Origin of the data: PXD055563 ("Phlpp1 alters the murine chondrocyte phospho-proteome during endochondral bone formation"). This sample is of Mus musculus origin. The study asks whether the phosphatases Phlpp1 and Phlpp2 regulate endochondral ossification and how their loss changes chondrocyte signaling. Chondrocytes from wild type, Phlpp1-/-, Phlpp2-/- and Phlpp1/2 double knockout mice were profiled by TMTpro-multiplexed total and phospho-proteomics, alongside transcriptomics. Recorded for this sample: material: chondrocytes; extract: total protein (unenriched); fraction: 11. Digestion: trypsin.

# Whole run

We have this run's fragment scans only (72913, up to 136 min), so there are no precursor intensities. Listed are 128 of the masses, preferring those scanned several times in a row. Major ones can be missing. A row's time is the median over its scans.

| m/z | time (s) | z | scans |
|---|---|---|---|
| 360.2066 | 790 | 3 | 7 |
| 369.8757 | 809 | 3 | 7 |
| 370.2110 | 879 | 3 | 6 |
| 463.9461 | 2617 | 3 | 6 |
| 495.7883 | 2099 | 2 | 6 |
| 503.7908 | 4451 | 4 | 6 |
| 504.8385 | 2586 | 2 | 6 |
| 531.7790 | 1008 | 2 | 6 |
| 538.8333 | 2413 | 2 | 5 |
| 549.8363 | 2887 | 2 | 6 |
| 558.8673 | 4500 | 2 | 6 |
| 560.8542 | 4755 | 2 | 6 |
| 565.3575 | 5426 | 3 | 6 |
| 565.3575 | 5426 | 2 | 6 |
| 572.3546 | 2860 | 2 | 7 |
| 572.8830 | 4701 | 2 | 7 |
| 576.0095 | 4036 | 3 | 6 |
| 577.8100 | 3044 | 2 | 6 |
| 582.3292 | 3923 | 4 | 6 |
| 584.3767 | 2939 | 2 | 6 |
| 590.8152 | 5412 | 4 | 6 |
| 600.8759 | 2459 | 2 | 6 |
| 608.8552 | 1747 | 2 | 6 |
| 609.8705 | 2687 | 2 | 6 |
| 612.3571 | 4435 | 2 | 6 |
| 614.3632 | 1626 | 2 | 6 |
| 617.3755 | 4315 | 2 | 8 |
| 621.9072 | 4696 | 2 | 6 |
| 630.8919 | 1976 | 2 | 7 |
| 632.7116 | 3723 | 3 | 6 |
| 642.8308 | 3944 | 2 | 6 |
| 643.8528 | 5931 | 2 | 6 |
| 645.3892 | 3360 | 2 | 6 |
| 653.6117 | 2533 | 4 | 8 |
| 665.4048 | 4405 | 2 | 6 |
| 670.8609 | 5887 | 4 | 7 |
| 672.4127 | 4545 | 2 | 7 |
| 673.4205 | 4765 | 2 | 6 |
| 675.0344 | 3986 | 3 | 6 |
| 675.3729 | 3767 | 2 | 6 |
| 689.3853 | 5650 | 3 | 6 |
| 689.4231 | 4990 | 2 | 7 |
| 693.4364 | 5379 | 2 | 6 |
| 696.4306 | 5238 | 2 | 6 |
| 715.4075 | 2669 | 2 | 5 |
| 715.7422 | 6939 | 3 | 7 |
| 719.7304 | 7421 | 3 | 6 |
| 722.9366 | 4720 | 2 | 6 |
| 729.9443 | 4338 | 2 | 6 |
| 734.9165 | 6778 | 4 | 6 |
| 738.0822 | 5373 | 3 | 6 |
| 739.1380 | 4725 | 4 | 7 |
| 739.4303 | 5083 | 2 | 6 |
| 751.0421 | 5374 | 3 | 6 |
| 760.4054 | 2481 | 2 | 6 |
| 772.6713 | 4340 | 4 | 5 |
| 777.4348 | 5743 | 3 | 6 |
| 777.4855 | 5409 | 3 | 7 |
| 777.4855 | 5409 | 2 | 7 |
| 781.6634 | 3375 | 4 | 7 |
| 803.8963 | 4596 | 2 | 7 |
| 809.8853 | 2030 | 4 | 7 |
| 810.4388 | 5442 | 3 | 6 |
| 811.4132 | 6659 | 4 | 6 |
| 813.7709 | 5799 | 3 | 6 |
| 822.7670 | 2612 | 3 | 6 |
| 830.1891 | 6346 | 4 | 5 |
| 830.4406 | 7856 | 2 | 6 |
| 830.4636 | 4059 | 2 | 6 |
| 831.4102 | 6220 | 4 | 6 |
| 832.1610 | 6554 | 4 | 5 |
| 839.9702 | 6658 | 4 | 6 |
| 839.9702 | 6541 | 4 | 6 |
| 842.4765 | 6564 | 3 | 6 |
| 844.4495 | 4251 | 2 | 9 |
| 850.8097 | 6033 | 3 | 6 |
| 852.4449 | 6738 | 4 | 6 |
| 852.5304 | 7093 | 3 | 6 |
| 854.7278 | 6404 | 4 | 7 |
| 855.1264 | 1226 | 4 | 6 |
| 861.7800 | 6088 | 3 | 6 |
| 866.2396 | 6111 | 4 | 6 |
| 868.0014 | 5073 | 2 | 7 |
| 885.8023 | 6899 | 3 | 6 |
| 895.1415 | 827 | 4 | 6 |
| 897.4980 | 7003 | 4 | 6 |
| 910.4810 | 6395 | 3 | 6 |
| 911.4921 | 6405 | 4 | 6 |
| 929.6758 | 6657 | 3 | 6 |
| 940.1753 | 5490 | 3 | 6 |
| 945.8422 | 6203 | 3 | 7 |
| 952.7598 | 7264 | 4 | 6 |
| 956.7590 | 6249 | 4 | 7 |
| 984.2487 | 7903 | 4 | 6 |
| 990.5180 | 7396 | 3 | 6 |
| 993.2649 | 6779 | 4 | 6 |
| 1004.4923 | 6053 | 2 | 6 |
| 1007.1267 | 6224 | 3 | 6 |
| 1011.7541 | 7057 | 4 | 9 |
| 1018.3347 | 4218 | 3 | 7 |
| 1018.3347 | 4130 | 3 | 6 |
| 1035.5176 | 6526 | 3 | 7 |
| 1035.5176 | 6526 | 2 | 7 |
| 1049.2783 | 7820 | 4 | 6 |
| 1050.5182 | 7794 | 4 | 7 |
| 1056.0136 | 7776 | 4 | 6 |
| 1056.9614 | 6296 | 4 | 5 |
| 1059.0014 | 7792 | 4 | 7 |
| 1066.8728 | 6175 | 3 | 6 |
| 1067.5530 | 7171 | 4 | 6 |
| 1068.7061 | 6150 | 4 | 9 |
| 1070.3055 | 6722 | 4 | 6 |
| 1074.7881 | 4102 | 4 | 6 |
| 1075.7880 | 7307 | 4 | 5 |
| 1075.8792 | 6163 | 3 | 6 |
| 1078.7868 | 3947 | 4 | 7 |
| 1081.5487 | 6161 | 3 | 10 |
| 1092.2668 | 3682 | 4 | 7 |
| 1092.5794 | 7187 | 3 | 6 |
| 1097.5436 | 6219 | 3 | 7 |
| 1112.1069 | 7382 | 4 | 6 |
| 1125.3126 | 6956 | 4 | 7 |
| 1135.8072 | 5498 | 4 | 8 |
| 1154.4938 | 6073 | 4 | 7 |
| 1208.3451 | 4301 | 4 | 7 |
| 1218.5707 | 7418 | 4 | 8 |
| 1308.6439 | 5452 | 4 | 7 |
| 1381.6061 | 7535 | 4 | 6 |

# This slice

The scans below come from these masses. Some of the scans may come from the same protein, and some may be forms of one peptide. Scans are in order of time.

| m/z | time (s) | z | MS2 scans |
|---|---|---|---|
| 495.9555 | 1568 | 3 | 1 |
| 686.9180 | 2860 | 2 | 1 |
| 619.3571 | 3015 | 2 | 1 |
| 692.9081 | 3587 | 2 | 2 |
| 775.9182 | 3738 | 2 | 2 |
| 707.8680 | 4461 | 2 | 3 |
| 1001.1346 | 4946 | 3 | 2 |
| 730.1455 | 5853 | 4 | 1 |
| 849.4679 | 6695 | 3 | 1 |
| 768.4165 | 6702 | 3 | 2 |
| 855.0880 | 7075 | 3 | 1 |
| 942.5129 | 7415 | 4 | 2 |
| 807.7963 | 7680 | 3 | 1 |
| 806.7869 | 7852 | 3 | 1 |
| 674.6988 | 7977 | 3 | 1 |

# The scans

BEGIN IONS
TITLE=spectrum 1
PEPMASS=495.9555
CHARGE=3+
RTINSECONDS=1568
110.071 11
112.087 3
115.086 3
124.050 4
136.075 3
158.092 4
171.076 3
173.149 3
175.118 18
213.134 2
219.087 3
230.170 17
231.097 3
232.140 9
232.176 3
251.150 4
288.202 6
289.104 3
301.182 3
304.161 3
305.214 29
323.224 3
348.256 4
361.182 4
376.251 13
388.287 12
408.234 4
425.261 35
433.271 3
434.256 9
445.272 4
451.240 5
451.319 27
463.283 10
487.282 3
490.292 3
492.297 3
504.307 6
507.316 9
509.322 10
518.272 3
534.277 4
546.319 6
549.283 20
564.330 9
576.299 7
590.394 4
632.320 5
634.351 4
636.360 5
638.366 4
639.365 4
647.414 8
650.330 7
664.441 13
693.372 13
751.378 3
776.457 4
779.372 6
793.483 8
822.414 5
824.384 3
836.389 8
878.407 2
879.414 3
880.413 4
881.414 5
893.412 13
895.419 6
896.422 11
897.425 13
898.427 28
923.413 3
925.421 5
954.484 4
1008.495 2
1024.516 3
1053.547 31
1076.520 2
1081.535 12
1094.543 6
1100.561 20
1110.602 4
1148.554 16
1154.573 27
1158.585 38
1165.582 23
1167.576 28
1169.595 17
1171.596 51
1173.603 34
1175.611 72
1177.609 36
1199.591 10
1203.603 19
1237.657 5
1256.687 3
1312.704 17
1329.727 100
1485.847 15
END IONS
Leading candidate: (tmtpro)-ASTEEGRK(tmtpro), probability 0.90
From: Small ribosomal subunit protein mS29 (Dap3, Q9ER88)
Peak annotations:
451.319 y1+
664.441 y3+
793.483 y4+
1110.602 y7+
376.251 b1+
463.283 b2+
564.330 b3+
693.372 b4+
822.414 b5+
518.272 b7++
590.394 y2-NH3+
647.414 y3-NH3+
776.457 y4-NH3+
445.272 b2-H2O+
546.319 b3-H2O+
348.256 a1+
1485.847 p+
112.087 Imm-R-NH3
305.214 tag ion

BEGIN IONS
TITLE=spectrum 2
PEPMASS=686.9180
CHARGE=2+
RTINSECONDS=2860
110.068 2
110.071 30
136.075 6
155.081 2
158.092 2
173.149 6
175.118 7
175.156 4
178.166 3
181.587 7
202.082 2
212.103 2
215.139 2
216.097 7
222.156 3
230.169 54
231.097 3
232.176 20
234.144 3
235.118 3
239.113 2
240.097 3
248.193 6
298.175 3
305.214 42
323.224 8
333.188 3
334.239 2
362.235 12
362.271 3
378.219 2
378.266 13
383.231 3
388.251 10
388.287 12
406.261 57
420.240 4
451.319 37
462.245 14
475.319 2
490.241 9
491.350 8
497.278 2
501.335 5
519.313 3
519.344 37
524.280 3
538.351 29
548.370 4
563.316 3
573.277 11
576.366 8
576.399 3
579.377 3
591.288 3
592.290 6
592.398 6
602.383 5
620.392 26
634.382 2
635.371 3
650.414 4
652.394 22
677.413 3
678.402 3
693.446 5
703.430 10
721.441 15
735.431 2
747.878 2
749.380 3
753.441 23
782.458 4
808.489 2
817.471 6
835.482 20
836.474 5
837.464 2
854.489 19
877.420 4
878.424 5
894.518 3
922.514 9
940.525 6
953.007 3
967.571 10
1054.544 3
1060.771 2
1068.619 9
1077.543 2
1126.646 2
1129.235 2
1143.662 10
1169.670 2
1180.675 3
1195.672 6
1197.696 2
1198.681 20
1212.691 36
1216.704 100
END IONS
Leading candidate: (tmtpro)-TLTTNSK(tmtpro), probability 0.99
From: A1(XI) collagen (Q9EQV0)
Peak annotations:
451.319 y1+
538.351 y2+
652.394 y3+
753.441 y4+
854.489 y5+
967.571 y6+
406.261 b1+
519.344 b2+
620.392 b3+
721.441 b4+
835.482 b5+
922.514 b6+
634.382 y3-H2O+
635.371 y3-NH3+
735.431 y4-H2O+
836.474 y5-H2O+
837.464 y5-NH3+
501.335 b2-H2O+
602.383 b3-H2O+
703.430 b4-H2O+
817.471 b5-H2O+
378.266 a1+
491.350 a2+
592.398 a3+
693.446 a4+
894.518 a6+
678.402 p-NH3++
305.214 tag ion

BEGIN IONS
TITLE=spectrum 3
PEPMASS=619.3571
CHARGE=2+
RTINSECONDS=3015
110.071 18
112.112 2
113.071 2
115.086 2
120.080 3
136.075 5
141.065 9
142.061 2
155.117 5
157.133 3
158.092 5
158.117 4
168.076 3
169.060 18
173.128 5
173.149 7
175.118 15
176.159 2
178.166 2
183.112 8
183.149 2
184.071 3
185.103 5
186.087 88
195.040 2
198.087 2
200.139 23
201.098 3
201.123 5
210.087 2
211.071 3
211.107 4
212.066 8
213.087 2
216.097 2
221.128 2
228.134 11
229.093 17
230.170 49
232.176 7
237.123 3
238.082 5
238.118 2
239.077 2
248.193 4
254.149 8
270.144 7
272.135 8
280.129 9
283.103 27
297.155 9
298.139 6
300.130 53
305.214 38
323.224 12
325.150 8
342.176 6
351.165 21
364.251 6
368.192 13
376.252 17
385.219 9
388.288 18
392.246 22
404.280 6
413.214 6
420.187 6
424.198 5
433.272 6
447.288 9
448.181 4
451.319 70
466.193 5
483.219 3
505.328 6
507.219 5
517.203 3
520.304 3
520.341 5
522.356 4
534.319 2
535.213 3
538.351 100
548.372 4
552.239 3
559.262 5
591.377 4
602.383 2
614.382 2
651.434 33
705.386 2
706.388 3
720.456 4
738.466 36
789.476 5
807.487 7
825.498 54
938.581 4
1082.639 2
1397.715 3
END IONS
Leading candidate: ANNLSSLSK(tmtpro), probability 0.99
From: Vesicle-trafficking protein SEC22b (Sec22b, O08547)
Peak annotations:
451.319 y1+
538.351 y2+
651.434 y3+
738.466 y4+
825.498 y5+
938.581 y6+
186.087 b2+
300.130 b3+
413.214 b4+
520.341 y2-H2O+
720.456 y4-H2O+
807.487 y5-H2O+
168.076 b2-H2O+
169.060 b2-NH3+
283.103 b3-NH3+
483.219 b5-NH3+
158.092 a2+
272.135 a3+
385.219 a4+
173.128 internal LS-CO
183.112 internal LS-H2O
200.139 internal NL-CO
201.098 internal NN-CO
201.123 internal LS
228.134 internal NL
229.093 internal NN
342.176 internal NNL
305.214 tag ion

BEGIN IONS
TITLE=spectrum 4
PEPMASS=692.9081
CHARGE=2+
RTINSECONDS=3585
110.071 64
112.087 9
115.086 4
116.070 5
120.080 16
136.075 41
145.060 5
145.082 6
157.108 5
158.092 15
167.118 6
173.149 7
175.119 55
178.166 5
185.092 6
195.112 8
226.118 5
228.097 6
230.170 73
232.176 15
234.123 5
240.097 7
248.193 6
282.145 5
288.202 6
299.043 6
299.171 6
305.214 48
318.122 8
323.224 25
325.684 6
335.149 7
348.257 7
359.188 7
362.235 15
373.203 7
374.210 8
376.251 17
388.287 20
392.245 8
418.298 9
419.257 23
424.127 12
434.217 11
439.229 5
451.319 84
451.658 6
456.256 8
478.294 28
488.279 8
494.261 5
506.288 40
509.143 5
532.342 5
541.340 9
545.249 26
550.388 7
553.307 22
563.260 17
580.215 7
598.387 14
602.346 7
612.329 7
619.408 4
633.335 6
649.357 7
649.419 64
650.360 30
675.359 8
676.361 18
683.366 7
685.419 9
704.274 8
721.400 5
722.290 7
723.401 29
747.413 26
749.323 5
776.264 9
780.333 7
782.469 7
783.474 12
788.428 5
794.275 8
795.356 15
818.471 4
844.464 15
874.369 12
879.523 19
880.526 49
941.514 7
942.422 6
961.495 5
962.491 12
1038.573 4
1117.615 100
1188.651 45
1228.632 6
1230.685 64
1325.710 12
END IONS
Leading candidate: (tmtpro)-GGSPPSFK(tmtpro), probability 0.99
From: Urokinase-type plasminogen activator (Plau, P06869)
Peak annotations:
451.319 y1+
598.387 y2+
685.419 y3+
782.469 y4+
879.523 y5+
362.235 b1+
419.257 b2+
506.288 b3+
488.279 b3-H2O+
478.294 a3+
120.080 Imm-F
305.214 tag ion

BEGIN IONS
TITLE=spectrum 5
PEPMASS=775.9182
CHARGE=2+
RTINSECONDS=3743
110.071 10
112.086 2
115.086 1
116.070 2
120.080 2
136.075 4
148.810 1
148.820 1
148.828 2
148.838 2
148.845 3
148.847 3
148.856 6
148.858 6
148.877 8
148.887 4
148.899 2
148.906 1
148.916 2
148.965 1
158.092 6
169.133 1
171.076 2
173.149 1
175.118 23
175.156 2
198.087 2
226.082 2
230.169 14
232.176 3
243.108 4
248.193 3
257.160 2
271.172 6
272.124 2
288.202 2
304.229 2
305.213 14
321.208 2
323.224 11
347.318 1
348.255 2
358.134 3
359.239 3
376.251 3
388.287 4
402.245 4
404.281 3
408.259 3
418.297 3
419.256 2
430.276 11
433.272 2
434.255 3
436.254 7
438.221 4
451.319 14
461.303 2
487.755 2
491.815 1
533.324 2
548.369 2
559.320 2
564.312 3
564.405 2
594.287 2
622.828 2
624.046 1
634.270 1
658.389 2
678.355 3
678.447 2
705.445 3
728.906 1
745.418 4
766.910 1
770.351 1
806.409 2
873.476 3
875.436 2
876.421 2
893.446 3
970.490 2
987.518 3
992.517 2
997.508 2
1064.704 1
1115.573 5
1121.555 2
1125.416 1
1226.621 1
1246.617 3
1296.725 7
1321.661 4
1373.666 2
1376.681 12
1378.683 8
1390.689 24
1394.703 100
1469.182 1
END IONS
Leading candidate: (tmtpro)-MQNQSVEAALR, probability 0.99
From: NF-kappa-B essential modulator (Ikbkg, O88522)
Peak annotations:
175.118 y1+
288.202 y2+
359.239 y3+
430.276 y4+
559.320 y5+
658.389 y6+
745.418 y7+
873.476 y8+
987.518 y9+
1115.573 y10+
436.254 b1+
564.312 b2+
678.355 b3+
806.409 b4+
893.446 b5+
992.517 b6+
1121.555 b7+
158.092 y1-NH3+
271.172 y2-NH3+
970.490 y9-NH3+
875.436 b5-H2O+
876.421 b5-NH3+
408.259 a1+
766.910 p-H2O++
272.124 internal EAA
112.086 Imm-R-NH3
305.213 tag ion

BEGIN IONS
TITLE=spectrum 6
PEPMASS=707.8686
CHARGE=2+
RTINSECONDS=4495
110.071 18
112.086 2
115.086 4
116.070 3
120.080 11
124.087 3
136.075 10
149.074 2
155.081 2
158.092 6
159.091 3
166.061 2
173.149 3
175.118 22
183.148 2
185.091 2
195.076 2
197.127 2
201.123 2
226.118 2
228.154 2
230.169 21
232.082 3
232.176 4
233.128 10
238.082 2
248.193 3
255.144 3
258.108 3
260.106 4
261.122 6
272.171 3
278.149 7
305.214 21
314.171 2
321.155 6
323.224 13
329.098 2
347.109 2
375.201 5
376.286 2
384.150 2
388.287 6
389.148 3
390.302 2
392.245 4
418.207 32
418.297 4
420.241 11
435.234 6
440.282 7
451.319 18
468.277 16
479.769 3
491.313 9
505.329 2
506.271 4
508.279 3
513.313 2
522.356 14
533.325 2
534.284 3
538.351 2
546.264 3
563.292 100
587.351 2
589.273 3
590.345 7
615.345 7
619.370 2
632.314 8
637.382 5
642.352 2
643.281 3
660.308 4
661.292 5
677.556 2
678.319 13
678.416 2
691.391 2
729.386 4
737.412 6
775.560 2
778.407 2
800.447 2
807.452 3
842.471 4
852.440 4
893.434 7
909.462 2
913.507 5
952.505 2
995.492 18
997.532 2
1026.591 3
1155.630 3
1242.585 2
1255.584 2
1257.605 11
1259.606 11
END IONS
Leading candidate: (tmtpro)-DLGFN(deam)GAPYR, probability 0.99
From: FACT complex subunit SPT16 (Supt16h, Q920B9)
Peak annotations:
175.118 y1+
435.234 y3+
506.271 y4+
563.292 y5+
678.319 y6+
995.492 y9+
420.241 b1+
533.325 b2+
590.345 b3+
737.412 b4+
852.440 b5+
909.462 b6+
158.092 y1-NH3+
321.155 y2-NH3+
418.207 y3-NH3+
546.264 y5-NH3+
661.292 y6-NH3+
392.245 a1+
505.329 a2+
226.118 internal GAP
233.128 internal PY-CO
261.122 internal PY
112.086 Imm-R-NH3
120.080 Imm-F
136.075 Imm-Y
305.214 tag ion

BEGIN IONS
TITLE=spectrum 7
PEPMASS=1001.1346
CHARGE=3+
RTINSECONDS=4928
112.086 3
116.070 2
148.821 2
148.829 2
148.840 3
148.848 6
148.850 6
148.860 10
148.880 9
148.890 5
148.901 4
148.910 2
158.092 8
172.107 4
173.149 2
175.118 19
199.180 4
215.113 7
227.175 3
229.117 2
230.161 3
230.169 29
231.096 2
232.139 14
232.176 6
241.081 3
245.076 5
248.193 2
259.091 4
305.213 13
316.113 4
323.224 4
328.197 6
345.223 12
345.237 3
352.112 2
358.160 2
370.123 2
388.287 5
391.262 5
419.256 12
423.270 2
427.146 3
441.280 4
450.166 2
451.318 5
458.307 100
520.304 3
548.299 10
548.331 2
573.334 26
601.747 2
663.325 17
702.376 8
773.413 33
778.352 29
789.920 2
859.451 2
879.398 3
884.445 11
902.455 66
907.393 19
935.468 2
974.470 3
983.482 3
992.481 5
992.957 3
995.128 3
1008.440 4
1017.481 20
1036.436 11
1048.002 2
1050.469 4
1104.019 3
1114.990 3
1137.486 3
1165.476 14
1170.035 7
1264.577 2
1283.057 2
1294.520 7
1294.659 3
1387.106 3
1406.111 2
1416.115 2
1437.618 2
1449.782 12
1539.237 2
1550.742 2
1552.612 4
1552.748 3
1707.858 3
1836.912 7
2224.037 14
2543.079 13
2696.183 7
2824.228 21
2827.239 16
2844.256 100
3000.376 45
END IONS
Leading candidate: (tmtpro)-NEDDEEEEEEK(tmtpro)DEAEDLLGR, probability 0.99
From: FACT complex subunit SPT16 (Supt16h, Q920B9)
Peak annotations:
175.118 y1+
232.139 y2+
345.223 y3+
458.307 y4+
573.334 y5+
702.376 y6+
773.413 y7+
902.455 y8+
1017.481 y9+
1449.782 y10+
789.920 y11++
1707.858 y12+
1836.912 y13+
983.482 y14++
1048.002 y15++
2224.037 y16+
1170.035 y17++
419.256 b1+
548.299 b2+
663.325 b3+
778.352 b4+
907.393 b5+
1036.436 b6+
1165.476 b7+
1294.520 b8+
1552.612 b10+
992.957 b11++
1050.469 b12++
1114.990 b13++
158.092 y1-NH3+
215.113 y2-NH3+
328.197 y3-NH3+
441.280 y4-NH3+
884.445 y8-H2O+
974.470 y14-H2O++
1283.057 y19-H2O++
391.262 a1+
520.304 a2+
879.398 a5+
1008.440 a6+
1137.486 a7+
995.128 p-H2O+++
199.180 internal LL-CO
227.175 internal LL
229.117 internal DL
231.096 internal EE-CO
241.081 internal EE-H2O
245.076 internal ED
259.091 internal EE
316.113 internal DEA
358.160 internal EDL
548.331 internal K(tmtpro)D
112.086 Imm-R-NH3
305.213 tag ion

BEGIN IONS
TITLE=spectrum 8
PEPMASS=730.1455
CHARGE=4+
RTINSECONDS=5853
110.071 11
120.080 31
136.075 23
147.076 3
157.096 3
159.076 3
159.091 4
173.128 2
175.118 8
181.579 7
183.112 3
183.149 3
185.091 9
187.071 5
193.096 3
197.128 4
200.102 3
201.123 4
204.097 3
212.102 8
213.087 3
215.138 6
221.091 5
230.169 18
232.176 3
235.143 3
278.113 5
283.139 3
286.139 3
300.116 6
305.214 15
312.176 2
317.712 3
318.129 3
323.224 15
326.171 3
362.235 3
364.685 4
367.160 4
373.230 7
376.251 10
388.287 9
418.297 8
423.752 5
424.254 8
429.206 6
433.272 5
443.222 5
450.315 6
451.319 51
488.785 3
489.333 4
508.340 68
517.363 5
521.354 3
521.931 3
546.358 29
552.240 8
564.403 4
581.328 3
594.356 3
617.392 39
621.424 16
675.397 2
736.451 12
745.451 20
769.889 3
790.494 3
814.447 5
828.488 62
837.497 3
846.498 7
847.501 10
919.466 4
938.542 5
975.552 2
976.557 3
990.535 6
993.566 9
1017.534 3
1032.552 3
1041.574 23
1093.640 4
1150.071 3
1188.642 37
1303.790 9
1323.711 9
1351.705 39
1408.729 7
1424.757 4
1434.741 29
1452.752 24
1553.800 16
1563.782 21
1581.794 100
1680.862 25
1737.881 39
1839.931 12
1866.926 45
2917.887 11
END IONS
Leading candidate: (tmtpro)-RHTDVQFYTEVGEITTDLGK(tmtpro), probability 0.99
From: FACT complex subunit SPT16 (Supt16h, Q920B9)
Peak annotations:
451.319 y1+
508.340 y2+
621.424 y3+
736.451 y4+
837.497 y5+
938.542 y6+
814.447 b4+
1041.574 b6+
1188.642 b7+
1351.705 b8+
1452.752 b9+
1581.794 b10+
1680.862 b11+
1737.881 b12+
1866.926 b13+
1434.741 b9-H2O+
1563.782 b10-H2O+
1323.711 a8+
1424.757 a9+
1553.800 a10+
157.096 internal VG
159.076 internal GE-CO
187.071 internal GE
197.128 internal IT-H2O
215.138 internal IT
286.139 internal EVG
300.116 internal TTD-H2O
318.129 internal TTD
110.071 Imm-H
120.080 Imm-F
136.075 Imm-Y
305.214 tag ion

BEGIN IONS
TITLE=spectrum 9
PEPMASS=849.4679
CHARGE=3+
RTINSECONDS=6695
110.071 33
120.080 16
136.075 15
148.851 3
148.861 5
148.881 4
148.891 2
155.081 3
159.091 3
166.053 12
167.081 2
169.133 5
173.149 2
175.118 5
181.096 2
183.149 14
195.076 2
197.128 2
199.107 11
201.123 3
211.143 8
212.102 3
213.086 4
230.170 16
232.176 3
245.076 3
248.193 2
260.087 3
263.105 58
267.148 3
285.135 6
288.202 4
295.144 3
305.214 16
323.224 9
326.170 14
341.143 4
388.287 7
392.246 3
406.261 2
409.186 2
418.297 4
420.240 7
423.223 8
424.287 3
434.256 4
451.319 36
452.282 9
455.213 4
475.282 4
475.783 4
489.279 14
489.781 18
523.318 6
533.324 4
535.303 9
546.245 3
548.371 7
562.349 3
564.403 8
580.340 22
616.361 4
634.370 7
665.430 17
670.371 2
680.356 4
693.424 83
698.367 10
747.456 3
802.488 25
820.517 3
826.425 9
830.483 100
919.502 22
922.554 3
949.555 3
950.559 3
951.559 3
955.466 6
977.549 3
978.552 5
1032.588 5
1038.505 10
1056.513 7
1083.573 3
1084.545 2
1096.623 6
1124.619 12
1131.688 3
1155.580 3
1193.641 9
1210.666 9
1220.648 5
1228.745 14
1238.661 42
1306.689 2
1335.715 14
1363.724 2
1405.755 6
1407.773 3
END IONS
Leading candidate: (tmtpro)-ETYQETVYPPLDILEK(tmtpro), probability 0.90
From: Beta-gamma crystallin domain containing 3 (Crybg3, A0A338P6N4)
Peak annotations:
451.319 y1+
1131.688 y7+
1228.745 y8+
434.256 b1+
535.303 b2+
698.367 b3+
826.425 b4+
955.466 b5+
1056.513 b6+
1155.580 b7+
562.349 y2-H2O+
680.356 b3-H2O+
1038.505 b6-H2O+
406.261 a1+
670.371 a3+
136.075 Imm-Y
305.214 tag ion

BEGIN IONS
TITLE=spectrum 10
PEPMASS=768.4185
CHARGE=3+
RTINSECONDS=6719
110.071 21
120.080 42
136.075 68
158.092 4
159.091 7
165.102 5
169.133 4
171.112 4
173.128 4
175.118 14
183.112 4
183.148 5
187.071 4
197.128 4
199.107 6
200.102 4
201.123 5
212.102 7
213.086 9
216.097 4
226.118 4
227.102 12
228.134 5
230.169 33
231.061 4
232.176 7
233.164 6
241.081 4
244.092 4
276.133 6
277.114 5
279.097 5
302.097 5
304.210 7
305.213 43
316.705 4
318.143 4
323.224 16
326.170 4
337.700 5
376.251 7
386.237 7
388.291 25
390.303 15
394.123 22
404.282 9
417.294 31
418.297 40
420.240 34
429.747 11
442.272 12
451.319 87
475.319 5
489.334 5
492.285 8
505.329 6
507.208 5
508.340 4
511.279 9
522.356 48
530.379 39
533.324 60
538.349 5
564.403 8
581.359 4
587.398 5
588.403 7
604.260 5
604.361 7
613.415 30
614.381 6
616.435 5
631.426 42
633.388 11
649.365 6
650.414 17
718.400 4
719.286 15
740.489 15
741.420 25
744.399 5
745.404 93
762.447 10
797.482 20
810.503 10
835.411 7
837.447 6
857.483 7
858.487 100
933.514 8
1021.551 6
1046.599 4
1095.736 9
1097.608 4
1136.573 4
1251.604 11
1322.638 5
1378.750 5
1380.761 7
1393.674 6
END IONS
Leading candidate: (tmtpro)-DIPDLYDDAAIFQAK(tmtpro), probability 0.99
From: Squalene monooxygenase (Sqle, P52019)
Peak annotations:
451.319 y1+
522.356 y2+
650.414 y3+
797.482 y4+
420.240 b1+
533.324 b2+
745.404 b4+
858.487 b5+
1021.551 b6+
1136.573 b7+
1251.604 b8+
1322.638 b9+
1393.674 b10+
633.388 y3-NH3+
505.329 a2+
187.071 internal DA
200.102 internal QA
213.086 internal PD
231.061 internal DD
276.133 internal FQ
279.097 internal YD
302.097 internal DDA
326.170 internal IPD
394.123 internal YDD
507.208 internal DLYD
604.260 internal PDLYD
719.286 internal PDLYDD
120.080 Imm-F
136.075 Imm-Y
305.213 tag ion

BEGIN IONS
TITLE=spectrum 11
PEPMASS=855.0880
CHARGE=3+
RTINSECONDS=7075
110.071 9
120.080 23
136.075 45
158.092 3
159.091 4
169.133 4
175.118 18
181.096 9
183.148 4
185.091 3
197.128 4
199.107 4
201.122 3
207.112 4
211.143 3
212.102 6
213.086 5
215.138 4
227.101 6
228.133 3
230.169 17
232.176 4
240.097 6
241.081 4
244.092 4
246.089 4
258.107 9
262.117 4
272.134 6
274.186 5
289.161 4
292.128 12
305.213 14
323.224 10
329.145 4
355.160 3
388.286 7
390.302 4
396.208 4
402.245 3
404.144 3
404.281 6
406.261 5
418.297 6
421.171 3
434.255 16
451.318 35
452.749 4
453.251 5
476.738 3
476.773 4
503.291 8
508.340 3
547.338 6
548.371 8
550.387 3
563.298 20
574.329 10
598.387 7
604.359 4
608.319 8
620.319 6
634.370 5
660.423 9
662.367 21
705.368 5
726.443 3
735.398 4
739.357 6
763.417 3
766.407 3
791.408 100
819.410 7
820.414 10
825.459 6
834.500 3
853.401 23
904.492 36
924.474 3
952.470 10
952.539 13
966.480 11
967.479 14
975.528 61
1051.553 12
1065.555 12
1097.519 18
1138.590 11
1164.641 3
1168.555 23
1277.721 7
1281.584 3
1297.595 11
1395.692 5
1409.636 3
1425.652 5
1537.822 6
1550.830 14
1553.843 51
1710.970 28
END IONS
Leading candidate: (tmtpro)-EEVELAYQEAMFNMATLNR, probability 0.99
From: Selenide, water dikinase 2 (Sephs2, P97364)
Peak annotations:
175.118 y1+
289.161 y2+
402.245 y3+
503.291 y4+
574.329 y5+
705.368 y6+
819.410 y7+
966.480 y8+
1097.519 y9+
1168.555 y10+
1297.595 y11+
1425.652 y12+
434.255 b1+
563.298 b2+
662.367 b3+
791.408 b4+
904.492 b5+
975.528 b6+
1138.590 b7+
1395.692 b9+
158.092 y1-NH3+
272.134 y2-NH3+
406.261 a1+
634.370 a3+
763.417 a4+
197.128 internal TL-H2O
215.138 internal TL
228.133 internal LN
240.097 internal QE-H2O
246.089 internal NM
258.107 internal QE
262.117 internal FN
292.128 internal YQ
329.145 internal QEA
421.171 internal YQE
120.080 Imm-F
136.075 Imm-Y
305.213 tag ion
Probable second peptide in the scan: (tmtpro)-SSEMNVLIPTEGGDFNEFPVPEQFK(tmtpro) (4+), giving y1+ 451.318, y2+ 598.387, b3+ 608.319, y3+ 726.443, b4+ 739.357, b5+ 853.401, b6+ 952.470, y5+ 952.539, b7+ 1065.555

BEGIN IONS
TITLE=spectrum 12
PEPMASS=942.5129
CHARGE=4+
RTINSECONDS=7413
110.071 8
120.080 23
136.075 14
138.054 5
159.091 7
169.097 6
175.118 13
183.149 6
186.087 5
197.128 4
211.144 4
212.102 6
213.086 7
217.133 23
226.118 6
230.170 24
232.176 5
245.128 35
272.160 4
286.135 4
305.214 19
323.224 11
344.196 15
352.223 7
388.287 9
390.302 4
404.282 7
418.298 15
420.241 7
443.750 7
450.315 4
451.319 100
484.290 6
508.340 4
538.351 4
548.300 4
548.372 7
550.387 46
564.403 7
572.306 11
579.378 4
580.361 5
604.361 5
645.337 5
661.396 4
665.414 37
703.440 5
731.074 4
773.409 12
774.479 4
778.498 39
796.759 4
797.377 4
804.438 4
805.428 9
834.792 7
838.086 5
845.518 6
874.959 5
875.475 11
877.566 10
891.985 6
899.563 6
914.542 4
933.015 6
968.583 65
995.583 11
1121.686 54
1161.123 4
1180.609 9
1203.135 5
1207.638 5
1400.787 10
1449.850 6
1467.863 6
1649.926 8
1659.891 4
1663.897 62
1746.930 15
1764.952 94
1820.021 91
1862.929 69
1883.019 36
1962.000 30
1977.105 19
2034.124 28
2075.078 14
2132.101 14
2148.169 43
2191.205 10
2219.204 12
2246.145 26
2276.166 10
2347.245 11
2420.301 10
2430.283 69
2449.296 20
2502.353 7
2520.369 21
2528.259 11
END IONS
Leading candidate: (tmtpro)-IERPVS(ph)PLRDAEDVLGNAETVPFVLDVK(tmtpro), probability 0.90
From: Beta-gamma crystallin domain containing 3 (Crybg3, A0A338P6N4)
Peak annotations:
451.319 y1+
550.387 y2+
665.414 y3+
778.498 y4+
877.566 y5+
1121.686 y7+
418.298 b1+
703.440 b3+
352.223 b3++
899.563 b5+
1862.929 b13+
1962.000 b14+
2075.078 b15+
2132.101 b16+
2246.145 b17+
968.583 b6-H3PO4+
1449.850 b10-H3PO4+
1649.926 b12-H3PO4+
1764.952 b13-H3PO4+
1977.105 b15-H3PO4+
2034.124 b16-H3PO4+
2148.169 b17-H3PO4+
2219.204 b18-H3PO4+
2449.296 b20-H3PO4+
390.302 a1+
183.149 internal PL-CO
186.087 internal NA
197.128 internal PV
211.144 internal PL
217.133 internal PF-CO
245.128 internal PF
344.196 internal VPF
572.306 internal PFVLD
120.080 Imm-F
305.214 tag ion

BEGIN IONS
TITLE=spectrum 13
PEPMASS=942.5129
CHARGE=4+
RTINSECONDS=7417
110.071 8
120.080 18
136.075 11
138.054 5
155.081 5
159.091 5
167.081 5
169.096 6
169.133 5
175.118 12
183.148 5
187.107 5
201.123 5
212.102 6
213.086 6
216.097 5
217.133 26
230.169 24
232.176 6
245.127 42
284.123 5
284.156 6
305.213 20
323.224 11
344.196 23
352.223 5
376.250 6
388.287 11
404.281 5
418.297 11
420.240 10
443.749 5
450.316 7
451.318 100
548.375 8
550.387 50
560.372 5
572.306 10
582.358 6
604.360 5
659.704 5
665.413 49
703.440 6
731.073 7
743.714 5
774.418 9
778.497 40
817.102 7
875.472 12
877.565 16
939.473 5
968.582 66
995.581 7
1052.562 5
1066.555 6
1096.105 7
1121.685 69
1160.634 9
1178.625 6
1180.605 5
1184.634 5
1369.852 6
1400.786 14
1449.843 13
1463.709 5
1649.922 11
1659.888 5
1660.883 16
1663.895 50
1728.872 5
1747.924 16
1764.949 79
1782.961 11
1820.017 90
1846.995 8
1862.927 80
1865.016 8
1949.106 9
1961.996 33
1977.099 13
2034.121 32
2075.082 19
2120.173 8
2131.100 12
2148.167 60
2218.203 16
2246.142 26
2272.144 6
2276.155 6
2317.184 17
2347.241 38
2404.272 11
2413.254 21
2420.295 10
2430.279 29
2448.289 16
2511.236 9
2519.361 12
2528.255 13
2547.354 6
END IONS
Same precursor as scan 12 and at about the same time. The peaks in common include scan 12's b15+, b17+, y1+, y2+, y3+, y4+, y5+ and y7+.
Leading candidate: (tmtpro)-IERPVS(ph)PLRDAEDVLGNAETVPFVLDVK(tmtpro), probability 0.90
From: Beta-gamma crystallin domain containing 3 (Crybg3, A0A338P6N4)
Peak annotations:
451.318 y1+
550.387 y2+
665.413 y3+
778.497 y4+
877.565 y5+
1121.685 y7+
418.297 b1+
703.440 b3+
352.223 b3++
1066.555 b6+
774.418 b10++
1862.927 b13+
1961.996 b14+
2075.082 b15+
2246.142 b17+
2317.184 b18+
968.582 b6-H3PO4+
1449.843 b10-H3PO4+
1649.922 b12-H3PO4+
1764.949 b13-H3PO4+
1977.099 b15-H3PO4+
2034.121 b16-H3PO4+
2148.167 b17-H3PO4+
201.123 internal TV
217.133 internal PF-CO
245.127 internal PF
344.196 internal VPF
572.306 internal PFVLD
120.080 Imm-F
305.213 tag ion

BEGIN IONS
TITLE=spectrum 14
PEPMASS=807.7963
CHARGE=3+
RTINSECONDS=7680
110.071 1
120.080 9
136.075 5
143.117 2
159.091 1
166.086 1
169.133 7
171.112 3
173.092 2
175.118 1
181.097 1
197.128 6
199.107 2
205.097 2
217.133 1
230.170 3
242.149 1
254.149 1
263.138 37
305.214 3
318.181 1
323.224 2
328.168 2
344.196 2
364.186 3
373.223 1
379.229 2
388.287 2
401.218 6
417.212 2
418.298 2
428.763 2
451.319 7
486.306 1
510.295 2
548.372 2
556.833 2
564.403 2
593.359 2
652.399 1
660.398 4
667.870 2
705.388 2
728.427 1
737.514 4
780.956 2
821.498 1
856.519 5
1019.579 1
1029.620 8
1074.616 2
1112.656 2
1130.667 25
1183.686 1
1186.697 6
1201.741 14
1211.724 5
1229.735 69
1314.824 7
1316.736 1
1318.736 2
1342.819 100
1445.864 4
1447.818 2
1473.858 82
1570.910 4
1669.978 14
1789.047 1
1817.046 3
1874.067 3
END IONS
Leading candidate: (tmtpro)-K(tmtpro)YETVIMPVFGIATPF, probability 0.99
From: FACT complex subunit SPT16 (Supt16h, Q920B9)
Peak annotations:
166.086 y1+
263.138 y2+
364.186 y3+
737.514 b1+
1029.620 b3+
1130.667 b4+
1229.735 b5+
1342.819 b6+
1473.858 b7+
1570.910 b8+
1669.978 b9+
1817.046 b10+
1874.067 b11+
417.212 y4-H2O+
1112.656 b4-H2O+
556.833 b4-H2O++
1211.724 b5-H2O+
728.427 b7-H2O++
1201.741 a5+
1314.824 a6+
1445.864 a7+
1789.047 a10+
143.117 internal GI-CO
169.133 internal PV-CO
171.112 internal GI
173.092 internal AT
181.097 internal TP-H2O
197.128 internal PV
199.107 internal TP
205.097 internal FG
242.149 internal GIA
318.181 internal FGI
328.168 internal MPV
344.196 internal VIM
401.218 internal PVFG
120.080 Imm-F
136.075 Imm-Y
305.214 tag ion

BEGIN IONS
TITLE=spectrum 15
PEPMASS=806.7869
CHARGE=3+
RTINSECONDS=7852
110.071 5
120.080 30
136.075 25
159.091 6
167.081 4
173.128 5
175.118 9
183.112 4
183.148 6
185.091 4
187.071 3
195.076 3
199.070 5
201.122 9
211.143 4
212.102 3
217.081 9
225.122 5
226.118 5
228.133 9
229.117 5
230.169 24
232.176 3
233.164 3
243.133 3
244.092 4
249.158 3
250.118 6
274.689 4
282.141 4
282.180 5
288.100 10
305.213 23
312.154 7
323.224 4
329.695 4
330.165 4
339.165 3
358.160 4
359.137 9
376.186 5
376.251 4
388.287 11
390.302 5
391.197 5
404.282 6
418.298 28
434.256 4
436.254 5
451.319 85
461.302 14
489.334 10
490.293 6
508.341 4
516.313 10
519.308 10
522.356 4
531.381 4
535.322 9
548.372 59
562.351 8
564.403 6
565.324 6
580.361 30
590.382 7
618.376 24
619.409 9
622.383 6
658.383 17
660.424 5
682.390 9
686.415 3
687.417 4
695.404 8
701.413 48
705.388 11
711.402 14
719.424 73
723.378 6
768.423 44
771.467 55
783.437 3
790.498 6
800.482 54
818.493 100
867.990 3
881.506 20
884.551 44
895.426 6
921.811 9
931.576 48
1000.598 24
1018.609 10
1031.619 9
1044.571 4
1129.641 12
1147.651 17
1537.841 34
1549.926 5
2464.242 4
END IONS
Leading candidate: (tmtpro)-LAETVLSELNYLGMEK(tmtpro), probability 0.99
From: Beta-gamma crystallin domain containing 3 (Crybg3, A0A338P6N4)
Peak annotations:
451.319 y1+
580.361 y2+
711.402 y3+
768.423 y4+
881.506 y5+
1044.571 y6+
418.298 b1+
489.334 b2+
618.376 b3+
719.424 b4+
818.493 b5+
931.576 b6+
1018.609 b7+
1147.651 b8+
1537.841 b11+
562.351 y2-H2O+
701.413 b4-H2O+
800.482 b5-H2O+
1000.598 b7-H2O+
1129.641 b8-H2O+
390.302 a1+
590.382 a3+
790.498 a5+
173.128 internal TV-CO
183.112 internal TV-H2O
199.070 internal SE-H2O
201.122 internal TV
217.081 internal SE
225.122 internal EL-H2O
228.133 internal LN
243.133 internal EL
312.154 internal ETV-H2O
330.165 internal ETV
391.197 internal LNY
136.075 Imm-Y
305.213 tag ion

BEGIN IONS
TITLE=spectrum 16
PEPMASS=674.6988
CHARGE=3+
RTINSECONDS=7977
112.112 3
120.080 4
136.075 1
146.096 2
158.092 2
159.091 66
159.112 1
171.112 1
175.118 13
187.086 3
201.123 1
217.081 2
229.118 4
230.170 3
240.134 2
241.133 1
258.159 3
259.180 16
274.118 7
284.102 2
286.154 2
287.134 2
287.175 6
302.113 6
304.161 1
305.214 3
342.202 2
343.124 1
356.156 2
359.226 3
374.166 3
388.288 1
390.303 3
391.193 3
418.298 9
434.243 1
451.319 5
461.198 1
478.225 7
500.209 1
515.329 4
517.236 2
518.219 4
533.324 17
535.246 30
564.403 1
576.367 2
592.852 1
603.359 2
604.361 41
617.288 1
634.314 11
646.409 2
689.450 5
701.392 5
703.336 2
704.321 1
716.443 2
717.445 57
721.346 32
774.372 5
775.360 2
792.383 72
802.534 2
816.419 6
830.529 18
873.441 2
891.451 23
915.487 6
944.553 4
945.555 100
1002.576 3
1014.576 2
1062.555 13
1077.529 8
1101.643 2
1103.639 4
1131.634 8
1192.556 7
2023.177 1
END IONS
Leading candidate: (tmtpro)-IDALLDWVASVGSSER, probability 0.99
From: Actin cross-linking family 7 (Macf1, B1ARU4)
Peak annotations:
175.118 y1+
304.161 y2+
391.193 y3+
478.225 y4+
535.246 y5+
634.314 y6+
721.346 y7+
792.383 y8+
891.451 y9+
1077.529 y10+
1192.556 y11+
418.298 b1+
533.324 b2+
604.361 b3+
717.445 b4+
830.529 b5+
945.555 b6+
1131.634 b7+
158.092 y1-NH3+
286.154 y2-H2O+
287.134 y2-NH3+
374.166 y3-NH3+
461.198 y4-NH3+
517.236 y5-H2O+
518.219 y5-NH3+
617.288 y6-NH3+
703.336 y7-H2O+
704.321 y7-NH3+
774.372 y8-H2O+
775.360 y8-NH3+
873.441 y9-H2O+
390.303 a1+
576.367 a3+
689.450 a4+
802.534 a5+
1103.639 a7+
171.112 internal VA
201.123 internal LD-CO
217.081 internal SE
229.118 internal LD
274.118 internal DW-CO
302.113 internal DW
342.202 internal LLD
159.091 Imm-W
305.214 tag ion

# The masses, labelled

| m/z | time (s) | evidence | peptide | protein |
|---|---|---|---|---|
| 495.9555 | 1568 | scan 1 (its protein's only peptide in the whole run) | (tmtpro)-ASTEEGRK(tmtpro) | Dap3 (rests on one peptide) |
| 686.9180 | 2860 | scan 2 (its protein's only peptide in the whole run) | (tmtpro)-TLTTNSK(tmtpro) | A1(XI) collagen (Q9EQV0) (rests on one peptide) |
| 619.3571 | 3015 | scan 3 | ANNLSSLSK(tmtpro) | Sec22b |
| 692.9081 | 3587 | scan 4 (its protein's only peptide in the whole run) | (tmtpro)-GGSPPSFK(tmtpro) | Plau (rests on one peptide) |
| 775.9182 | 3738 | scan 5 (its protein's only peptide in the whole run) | (tmtpro)-MQNQSVEAALR | Ikbkg (rests on one peptide) |
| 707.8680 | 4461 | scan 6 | (tmtpro)-DLGFN(deam)GAPYR | Supt16h |
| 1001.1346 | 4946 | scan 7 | (tmtpro)-NEDDEEEEEEK(tmtpro)DEAEDLLGR | Supt16h |
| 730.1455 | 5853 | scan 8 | (tmtpro)-RHTDVQFYTEVGEITTDLGK(tmtpro) | Supt16h |
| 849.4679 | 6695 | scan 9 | (tmtpro)-ETYQETVYPPLDILEK(tmtpro) | Crybg3 |
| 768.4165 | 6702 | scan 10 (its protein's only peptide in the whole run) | (tmtpro)-DIPDLYDDAAIFQAK(tmtpro) | Sqle (rests on one peptide) |
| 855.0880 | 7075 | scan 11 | (tmtpro)-EEVELAYQEAMFNMATLNR | Sephs2 |
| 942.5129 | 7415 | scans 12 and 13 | (tmtpro)-IERPVS(ph)PLRDAEDVLGNAETVPFVLDVK(tmtpro) | Crybg3 |
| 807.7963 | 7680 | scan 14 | (tmtpro)-K(tmtpro)YETVIMPVFGIATPF | Supt16h |
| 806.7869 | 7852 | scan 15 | (tmtpro)-LAETVLSELNYLGMEK(tmtpro) | Crybg3 |
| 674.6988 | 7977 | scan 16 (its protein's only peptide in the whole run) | (tmtpro)-IDALLDWVASVGSSER | Macf1 (rests on one peptide) |

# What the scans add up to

- Scans 6, 7, 8 and 14: 4 peptides of FACT complex subunit SPT16 (Supt16h, Q920B9). These scans cover residues 434-453, 534-549, 734-753 and 803-812 of its 1047 residues.
- Scans 9, 12, 13 and 15: 3 peptides of Beta-gamma crystallin domain containing 3 (Crybg3, A0A338P6N4). These scans cover residues 853-868 and 1762-1805 of its 2952 residues.